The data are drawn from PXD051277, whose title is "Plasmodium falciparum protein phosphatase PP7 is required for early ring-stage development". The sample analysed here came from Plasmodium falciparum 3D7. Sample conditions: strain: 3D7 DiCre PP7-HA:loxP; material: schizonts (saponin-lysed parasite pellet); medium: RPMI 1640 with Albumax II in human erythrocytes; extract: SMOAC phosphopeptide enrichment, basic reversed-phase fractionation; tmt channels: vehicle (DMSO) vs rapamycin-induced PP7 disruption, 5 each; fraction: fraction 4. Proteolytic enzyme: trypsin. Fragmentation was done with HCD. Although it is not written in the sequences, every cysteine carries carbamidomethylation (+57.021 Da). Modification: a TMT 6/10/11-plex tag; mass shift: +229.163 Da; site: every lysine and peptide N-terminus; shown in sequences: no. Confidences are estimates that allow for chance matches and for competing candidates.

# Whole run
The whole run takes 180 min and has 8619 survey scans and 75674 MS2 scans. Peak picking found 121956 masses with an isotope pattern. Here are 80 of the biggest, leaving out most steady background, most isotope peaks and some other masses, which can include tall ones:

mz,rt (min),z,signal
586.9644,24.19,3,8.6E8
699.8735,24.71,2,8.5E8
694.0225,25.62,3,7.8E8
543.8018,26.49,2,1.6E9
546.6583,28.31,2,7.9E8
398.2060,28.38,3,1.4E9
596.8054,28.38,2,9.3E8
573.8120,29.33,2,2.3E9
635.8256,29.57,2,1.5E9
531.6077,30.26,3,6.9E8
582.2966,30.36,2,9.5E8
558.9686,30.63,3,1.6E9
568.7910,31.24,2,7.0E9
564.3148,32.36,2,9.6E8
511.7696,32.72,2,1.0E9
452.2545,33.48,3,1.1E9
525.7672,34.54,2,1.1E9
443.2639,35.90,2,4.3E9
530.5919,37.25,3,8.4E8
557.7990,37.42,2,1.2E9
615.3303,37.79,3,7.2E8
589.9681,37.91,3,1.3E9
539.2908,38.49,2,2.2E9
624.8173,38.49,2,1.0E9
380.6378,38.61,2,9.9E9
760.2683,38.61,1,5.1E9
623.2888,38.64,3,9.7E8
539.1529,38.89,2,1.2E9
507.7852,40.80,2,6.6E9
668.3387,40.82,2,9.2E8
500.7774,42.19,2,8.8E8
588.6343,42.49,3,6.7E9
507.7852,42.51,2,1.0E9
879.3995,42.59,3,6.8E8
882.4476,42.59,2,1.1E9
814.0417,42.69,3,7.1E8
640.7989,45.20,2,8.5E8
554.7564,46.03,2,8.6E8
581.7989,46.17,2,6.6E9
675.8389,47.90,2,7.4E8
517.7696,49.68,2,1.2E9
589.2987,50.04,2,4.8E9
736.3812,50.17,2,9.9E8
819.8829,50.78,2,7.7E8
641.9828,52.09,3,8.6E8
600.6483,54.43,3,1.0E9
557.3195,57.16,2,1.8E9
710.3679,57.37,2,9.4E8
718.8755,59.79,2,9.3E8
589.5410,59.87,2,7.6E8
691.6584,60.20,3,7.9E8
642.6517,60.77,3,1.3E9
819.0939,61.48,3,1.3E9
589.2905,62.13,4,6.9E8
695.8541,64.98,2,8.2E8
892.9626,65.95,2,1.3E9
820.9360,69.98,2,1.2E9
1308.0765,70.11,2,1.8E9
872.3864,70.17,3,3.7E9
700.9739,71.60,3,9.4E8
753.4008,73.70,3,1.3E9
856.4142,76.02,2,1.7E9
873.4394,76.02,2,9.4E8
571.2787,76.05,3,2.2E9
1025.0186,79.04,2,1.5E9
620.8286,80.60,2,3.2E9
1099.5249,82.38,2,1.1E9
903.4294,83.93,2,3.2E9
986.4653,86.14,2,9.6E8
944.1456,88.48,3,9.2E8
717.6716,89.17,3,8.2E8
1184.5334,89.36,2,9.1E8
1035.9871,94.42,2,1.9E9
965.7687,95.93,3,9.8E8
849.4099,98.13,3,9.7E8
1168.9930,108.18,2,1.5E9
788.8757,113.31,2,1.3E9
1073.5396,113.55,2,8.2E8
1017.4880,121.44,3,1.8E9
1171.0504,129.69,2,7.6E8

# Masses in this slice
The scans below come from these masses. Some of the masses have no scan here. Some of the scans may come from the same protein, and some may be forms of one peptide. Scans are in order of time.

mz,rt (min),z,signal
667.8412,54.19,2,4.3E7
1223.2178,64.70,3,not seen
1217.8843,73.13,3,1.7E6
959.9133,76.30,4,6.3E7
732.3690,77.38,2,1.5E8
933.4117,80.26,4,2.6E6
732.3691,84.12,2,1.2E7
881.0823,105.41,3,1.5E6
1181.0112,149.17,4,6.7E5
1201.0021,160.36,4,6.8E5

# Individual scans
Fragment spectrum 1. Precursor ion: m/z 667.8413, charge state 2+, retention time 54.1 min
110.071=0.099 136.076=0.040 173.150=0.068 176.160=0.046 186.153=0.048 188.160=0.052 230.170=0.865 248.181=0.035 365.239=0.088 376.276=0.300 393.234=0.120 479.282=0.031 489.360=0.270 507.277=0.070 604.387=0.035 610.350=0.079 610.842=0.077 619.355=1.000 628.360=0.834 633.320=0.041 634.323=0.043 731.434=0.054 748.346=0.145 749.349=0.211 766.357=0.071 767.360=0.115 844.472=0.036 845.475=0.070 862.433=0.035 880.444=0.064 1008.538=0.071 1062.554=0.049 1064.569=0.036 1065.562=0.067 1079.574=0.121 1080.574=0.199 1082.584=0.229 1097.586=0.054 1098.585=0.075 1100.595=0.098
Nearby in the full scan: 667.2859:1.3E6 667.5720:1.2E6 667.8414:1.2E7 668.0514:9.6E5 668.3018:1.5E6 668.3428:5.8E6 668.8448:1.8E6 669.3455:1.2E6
Identified fragments:
136.076  imm Y
230.170  intact tag
365.239  a1
376.276  y1
393.234  b1
479.282  a2
489.360  y2
507.277  b2
604.387  y3
633.320  b4-H3PO4
748.346  b5-H3PO4
844.472  y6-H3PO4
Putative peptide: YNGS[Phospho]DIK (0.99)
Protein: Clathrin light chain (PF3D7_1435500, Q8ILA9)

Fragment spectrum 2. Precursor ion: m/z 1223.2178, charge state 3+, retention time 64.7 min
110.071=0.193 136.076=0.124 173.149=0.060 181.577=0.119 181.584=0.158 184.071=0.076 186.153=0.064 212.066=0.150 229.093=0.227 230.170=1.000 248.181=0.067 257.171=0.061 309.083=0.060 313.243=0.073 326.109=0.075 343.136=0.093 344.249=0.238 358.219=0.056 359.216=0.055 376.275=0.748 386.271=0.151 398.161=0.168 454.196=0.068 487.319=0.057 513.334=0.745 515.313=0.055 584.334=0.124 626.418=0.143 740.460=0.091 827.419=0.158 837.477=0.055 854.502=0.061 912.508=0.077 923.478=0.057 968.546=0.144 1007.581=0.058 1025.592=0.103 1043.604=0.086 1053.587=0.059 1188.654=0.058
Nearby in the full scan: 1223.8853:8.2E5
Identified fragments:
110.071  imm H
136.076  imm Y
229.093  internal NN
230.170  intact tag
257.171  y2^2
343.136  internal NNN
376.275  y1
386.271  b1
487.319  a2
513.334  y2
515.313  b2
584.334  b3-H3PO4
626.418  y3
740.460  y4
837.477  y5-NH3
854.502  y5
968.546  y6
Putative peptide: RES[Phospho]S[Phospho]SSLLYNNNNN[Deamidated]NNM[Oxidation]NNINNNIHK (0.10); alternatively RES[Phospho]S[Phospho]SSLLYN[Deamidated]NNNNNNM[Oxidation]NNINNNIHK (0.05); alternatively RES[Phospho]S[Phospho]SSLLYNNNNNN[Deamidated]NM[Oxidation]NNINNNIHK (0.05); alternatively RES[Phospho]S[Phospho]SSLLYNNNN[Deamidated]NNNM[Oxidation]NNINNNIHK (0.05); alternatively other (0.75)
Protein: Clathrin light chain (PF3D7_1435500, Q8ILA9), if the peptide is right

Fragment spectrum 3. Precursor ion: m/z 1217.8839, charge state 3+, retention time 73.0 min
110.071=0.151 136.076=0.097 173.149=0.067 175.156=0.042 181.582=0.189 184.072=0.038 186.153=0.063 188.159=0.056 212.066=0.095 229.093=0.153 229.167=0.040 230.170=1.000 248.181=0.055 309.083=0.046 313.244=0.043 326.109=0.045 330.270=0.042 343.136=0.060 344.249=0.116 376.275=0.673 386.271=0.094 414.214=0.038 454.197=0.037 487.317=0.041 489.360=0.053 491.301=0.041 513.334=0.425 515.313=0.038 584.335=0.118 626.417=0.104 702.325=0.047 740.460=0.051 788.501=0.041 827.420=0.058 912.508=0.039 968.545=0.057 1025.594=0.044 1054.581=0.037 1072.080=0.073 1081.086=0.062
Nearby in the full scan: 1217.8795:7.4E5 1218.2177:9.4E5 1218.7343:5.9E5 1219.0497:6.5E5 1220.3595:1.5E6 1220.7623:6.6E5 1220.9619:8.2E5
Identified fragments:
110.071  imm H
136.076  imm Y
229.093  internal NN
230.170  intact tag
343.136  internal NNN
376.275  y1
386.271  b1
487.317  a2
513.334  y2
515.313  b2
584.335  b3-H2O
626.417  y3
740.460  y4
968.545  y6
Putative peptide: RESS[Phospho]S[Phospho]SLLYNNNNN[Deamidated]NNMNNINNNIHK (0.10); alternatively RESS[Phospho]S[Phospho]SLLYN[Deamidated]NNNNNNMNNINNNIHK (0.10); alternatively RESS[Phospho]S[Phospho]SLLYNNNN[Deamidated]NNNMNNINNNIHK (0.05); alternatively RESS[Phospho]S[Phospho]SLLYNNNNNN[Deamidated]NMNNINNNIHK (0.05); alternatively other (0.70)
Protein: Clathrin light chain (PF3D7_1435500, Q8ILA9), if the peptide is right

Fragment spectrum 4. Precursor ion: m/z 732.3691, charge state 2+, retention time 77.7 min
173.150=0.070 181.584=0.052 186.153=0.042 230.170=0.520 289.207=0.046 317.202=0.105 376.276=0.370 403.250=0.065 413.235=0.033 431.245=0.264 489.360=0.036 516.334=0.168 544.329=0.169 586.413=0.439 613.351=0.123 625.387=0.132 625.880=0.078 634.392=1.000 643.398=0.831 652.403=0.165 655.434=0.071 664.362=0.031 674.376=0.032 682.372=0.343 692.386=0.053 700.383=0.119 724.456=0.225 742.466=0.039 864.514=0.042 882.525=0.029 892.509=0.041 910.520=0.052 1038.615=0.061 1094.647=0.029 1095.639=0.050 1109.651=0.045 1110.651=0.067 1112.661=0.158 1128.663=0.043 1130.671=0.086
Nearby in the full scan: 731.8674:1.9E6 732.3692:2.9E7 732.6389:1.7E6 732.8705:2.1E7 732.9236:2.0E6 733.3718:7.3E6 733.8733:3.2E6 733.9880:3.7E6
Identified fragments:
230.170  intact tag
289.207  a1
317.202  b1
376.276  y1
403.250  a2
413.235  b2-H2O
431.245  b2
489.360  y2
516.334  a3
544.329  b3
586.413  y3
613.351  b4-H3PO4
655.434  y4-H3PO4
Putative peptide: SNLS[Phospho]S[Phospho]PIK (0.99)
Protein: Clathrin light chain (PF3D7_1435500, Q8ILA9)

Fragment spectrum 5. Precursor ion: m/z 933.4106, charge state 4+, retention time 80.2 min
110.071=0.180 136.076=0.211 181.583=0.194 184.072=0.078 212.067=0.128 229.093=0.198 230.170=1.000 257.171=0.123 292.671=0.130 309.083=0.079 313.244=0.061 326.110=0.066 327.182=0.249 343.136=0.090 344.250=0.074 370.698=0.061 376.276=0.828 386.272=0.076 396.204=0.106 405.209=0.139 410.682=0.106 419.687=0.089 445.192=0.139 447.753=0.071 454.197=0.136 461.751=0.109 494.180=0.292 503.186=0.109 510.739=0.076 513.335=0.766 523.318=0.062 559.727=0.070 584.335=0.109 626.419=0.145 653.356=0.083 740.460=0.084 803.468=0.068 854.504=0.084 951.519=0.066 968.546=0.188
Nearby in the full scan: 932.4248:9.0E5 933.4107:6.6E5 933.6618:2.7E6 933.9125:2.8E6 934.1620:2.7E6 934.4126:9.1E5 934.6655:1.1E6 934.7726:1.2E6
Identified fragments:
110.071  imm H
136.076  imm Y
229.093  internal NN
230.170  intact tag
257.171  y2^2
292.671  b3-H3PO4^2
343.136  internal NNN
376.276  y1
386.272  b1
419.687  b5-H3PO4^2
503.186  b6-H3PO4^2
513.335  y2
559.727  b7-H3PO4^2
584.335  b3-H3PO4
626.419  y3
740.460  y4
854.504  y5
951.519  y6-NH3
968.546  y6
Putative peptide: RES[Phospho]SS[Phospho]S[Phospho]LLYNNNNNNNMNNINNNIHK (0.50); alternatively RES[Phospho]S[Phospho]SS[Phospho]LLYNNNNNNNMNNINNNIHK (0.30); alternatively RES[Phospho]S[Phospho]S[Phospho]SLLYNNNNNNNMNNINNNIHK (0.05); alternatively other (0.15)
Protein: Clathrin light chain (PF3D7_1435500, Q8ILA9)

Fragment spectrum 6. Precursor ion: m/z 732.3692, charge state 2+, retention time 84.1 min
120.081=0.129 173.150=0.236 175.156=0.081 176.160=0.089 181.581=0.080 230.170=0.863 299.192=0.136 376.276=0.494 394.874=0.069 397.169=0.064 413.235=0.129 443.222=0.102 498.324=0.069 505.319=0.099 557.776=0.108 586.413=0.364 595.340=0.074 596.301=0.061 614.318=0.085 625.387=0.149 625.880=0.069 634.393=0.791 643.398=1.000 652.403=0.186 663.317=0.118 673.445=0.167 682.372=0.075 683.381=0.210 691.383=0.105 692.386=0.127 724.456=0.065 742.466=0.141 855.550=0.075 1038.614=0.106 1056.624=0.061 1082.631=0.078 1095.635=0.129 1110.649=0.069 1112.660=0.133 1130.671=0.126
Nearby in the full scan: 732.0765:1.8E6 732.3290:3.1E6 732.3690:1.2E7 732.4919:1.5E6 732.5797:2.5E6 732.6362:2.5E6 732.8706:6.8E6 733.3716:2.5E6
Identified fragments:
230.170  intact tag
376.276  y1
397.169  b1
413.235  b2-H3PO4
586.413  y3
596.301  a3
673.445  y4
683.381  precursor-H3PO4^2
742.466  y5-H3PO4
855.550  y6-H3PO4
Putative peptide: S[Phospho]NLS[Phospho]SPIK (0.90); alternatively S[Phospho]NLSS[Phospho]PIK (0.10)
Protein: Clathrin light chain (PF3D7_1435500, Q8ILA9)

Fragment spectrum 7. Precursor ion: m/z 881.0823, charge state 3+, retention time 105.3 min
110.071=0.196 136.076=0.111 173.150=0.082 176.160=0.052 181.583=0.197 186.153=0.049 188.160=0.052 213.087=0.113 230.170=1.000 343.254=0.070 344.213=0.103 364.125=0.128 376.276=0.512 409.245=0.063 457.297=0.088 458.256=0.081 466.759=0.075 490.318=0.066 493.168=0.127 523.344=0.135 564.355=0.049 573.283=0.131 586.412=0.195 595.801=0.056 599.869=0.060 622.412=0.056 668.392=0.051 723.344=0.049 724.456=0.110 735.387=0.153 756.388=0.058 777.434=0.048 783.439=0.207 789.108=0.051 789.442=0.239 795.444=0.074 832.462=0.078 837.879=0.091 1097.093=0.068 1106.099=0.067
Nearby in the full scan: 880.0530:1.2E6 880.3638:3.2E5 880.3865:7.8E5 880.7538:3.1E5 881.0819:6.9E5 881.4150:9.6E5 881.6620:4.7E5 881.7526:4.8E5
Identified fragments:
136.076  imm Y
230.170  intact tag
344.213  b1
376.276  y1
458.256  b2
573.283  b3
586.412  y3
668.392  internal FYK
Putative peptide: NNDS[Phospho]FYKSNLS[Phospho]S[Phospho]PIK (0.15); alternatively NNDSFY[Phospho]KSNLS[Phospho]S[Phospho]PIK (0.10); alternatively NNDS[Phospho]FY[Phospho]KSNLSS[Phospho]PIK (0.05); alternatively NNDS[Phospho]FYKS[Phospho]NLSS[Phospho]PIK (0.05); alternatively other (0.65)
Protein: Clathrin light chain (PF3D7_1435500, Q8ILA9), if the peptide is right

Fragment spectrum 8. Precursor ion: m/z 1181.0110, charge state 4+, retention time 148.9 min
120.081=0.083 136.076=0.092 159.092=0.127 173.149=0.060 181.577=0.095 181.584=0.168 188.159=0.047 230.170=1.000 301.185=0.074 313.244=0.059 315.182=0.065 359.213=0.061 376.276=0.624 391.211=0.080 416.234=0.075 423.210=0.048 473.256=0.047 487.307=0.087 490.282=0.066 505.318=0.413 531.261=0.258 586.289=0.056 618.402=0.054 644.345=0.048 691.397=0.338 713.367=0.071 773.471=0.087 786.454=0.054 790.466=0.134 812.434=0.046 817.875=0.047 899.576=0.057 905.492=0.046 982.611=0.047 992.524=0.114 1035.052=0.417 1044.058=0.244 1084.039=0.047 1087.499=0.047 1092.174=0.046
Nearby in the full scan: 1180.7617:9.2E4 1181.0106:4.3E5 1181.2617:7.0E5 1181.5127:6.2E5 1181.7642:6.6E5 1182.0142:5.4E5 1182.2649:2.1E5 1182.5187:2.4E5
Identified fragments:
120.081  imm F
136.076  imm Y
159.092  imm W
230.170  intact tag
315.182  b3^2
359.213  b1
376.276  y1
423.210  b5-H3PO4^2
473.256  b2
487.307  y2-H2O
505.318  y2
691.397  y3
790.466  y4
905.492  y5
992.524  y6
Putative peptide: ENRM[Oxidation]S[Phospho]FENS[Phospho]YETFFEKES[Phospho]DISDTEVSDVWEK (0.10); alternatively ENRM[Oxidation]S[Phospho]FENS[Phospho]YETFFEKESDIS[Phospho]DTEVSDVWEK (0.05); alternatively ENRM[Oxidation]S[Phospho]FENSYETFFEKES[Phospho]DIS[Phospho]DTEVSDVWEK (0.05); alternatively ENRM[Oxidation]S[Phospho]FENSY[Phospho]ETFFEKES[Phospho]DISDTEVSDVWEK (0.05); alternatively other (0.75)
Protein: Clathrin light chain (PF3D7_1435500, Q8ILA9), if the peptide is right

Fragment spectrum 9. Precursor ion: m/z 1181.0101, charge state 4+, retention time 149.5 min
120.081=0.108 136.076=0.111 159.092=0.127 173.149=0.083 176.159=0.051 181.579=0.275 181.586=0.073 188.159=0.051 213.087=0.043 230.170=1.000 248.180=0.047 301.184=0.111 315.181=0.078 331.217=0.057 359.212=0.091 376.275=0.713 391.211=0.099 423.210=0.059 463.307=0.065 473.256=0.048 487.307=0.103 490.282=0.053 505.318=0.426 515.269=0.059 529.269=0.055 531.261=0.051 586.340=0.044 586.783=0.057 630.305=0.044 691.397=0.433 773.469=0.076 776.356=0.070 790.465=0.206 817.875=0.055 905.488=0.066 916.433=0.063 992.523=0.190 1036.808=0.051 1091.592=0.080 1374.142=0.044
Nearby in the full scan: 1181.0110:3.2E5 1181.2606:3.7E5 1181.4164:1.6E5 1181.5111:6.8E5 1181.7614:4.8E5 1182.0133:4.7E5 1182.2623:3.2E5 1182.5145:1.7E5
Identified fragments:
120.081  imm F
136.076  imm Y
159.092  imm W
230.170  intact tag
315.181  b3^2
331.217  a1
359.212  b1
376.275  y1
423.210  b5-H3PO4^2
473.256  b2
487.307  y2-H2O
505.318  y2
691.397  y3
790.465  y4
905.488  y5
992.523  y6
1091.592  y7
Putative peptide: ENRM[Oxidation]S[Phospho]FENS[Phospho]YETFFEKES[Phospho]DISDTEVSDVWEK (0.10); alternatively ENRM[Oxidation]S[Phospho]FENS[Phospho]YETFFEKESDIS[Phospho]DTEVSDVWEK (0.10); alternatively ENRM[Oxidation]S[Phospho]FENSYETFFEKES[Phospho]DIS[Phospho]DTEVSDVWEK (0.10); alternatively ENRM[Oxidation]S[Phospho]FENSY[Phospho]ETFFEKES[Phospho]DISDTEVSDVWEK (0.05); alternatively other (0.65)
Protein: Clathrin light chain (PF3D7_1435500, Q8ILA9), if the peptide is right

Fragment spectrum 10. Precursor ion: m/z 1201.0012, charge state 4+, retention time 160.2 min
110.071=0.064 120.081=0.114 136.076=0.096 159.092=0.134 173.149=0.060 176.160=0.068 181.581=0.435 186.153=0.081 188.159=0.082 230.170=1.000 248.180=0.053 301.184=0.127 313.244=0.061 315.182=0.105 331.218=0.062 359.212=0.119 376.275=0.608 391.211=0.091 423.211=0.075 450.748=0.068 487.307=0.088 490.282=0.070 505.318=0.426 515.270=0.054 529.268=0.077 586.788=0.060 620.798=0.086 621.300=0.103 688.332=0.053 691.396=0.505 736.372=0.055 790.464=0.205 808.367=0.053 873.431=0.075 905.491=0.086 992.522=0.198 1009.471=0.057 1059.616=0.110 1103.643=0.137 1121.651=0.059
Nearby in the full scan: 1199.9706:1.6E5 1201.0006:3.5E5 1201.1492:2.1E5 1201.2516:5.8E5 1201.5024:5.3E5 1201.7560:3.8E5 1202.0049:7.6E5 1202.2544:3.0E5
Identified fragments: none
Putative peptide: no reliable match

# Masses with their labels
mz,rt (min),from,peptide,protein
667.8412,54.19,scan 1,YNGS[Phospho]DIK,Clathrin light chain (Q8ILA9)
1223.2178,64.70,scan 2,RES[Phospho]S[Phospho]SSLLYNNNNN[Deamidated]NNM[Oxidation]NNINNNIHK (only a guess),"Clathrin light chain (Q8ILA9), if the peptide is right"
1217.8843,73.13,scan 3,RESS[Phospho]S[Phospho]SLLYNNNNN[Deamidated]NNMNNINNNIHK (only a guess),"Clathrin light chain (Q8ILA9), if the peptide is right"
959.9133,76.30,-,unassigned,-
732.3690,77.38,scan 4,SNLS[Phospho]S[Phospho]PIK,Clathrin light chain (Q8ILA9)
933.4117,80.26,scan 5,RES[Phospho]SS[Phospho]S[Phospho]LLYNNNNNNNMNNINNNIHK (site uncertain),Clathrin light chain (Q8ILA9)
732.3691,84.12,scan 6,S[Phospho]NLS[Phospho]SPIK (site uncertain),Clathrin light chain (Q8ILA9)
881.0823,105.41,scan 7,NNDS[Phospho]FYKSNLS[Phospho]S[Phospho]PIK (only a guess),"Clathrin light chain (Q8ILA9), if the peptide is right"
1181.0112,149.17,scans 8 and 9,ENRM[Oxidation]S[Phospho]FENS[Phospho]YETFFEKES[Phospho]DISDTEVSDVWEK (only a guess),"Clathrin light chain (Q8ILA9), if the peptide is right"
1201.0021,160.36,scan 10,unassigned,-

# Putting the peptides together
- Scans 1, 4, 5 and 6: 3 peptides of Clathrin light chain (PF3D7_1435500, Q8ILA9). These scans cover residues 76-101, 103-109 and 117-124 of its 254 residues. Scans 2, 3, 7, 8 and 9 may belong here too.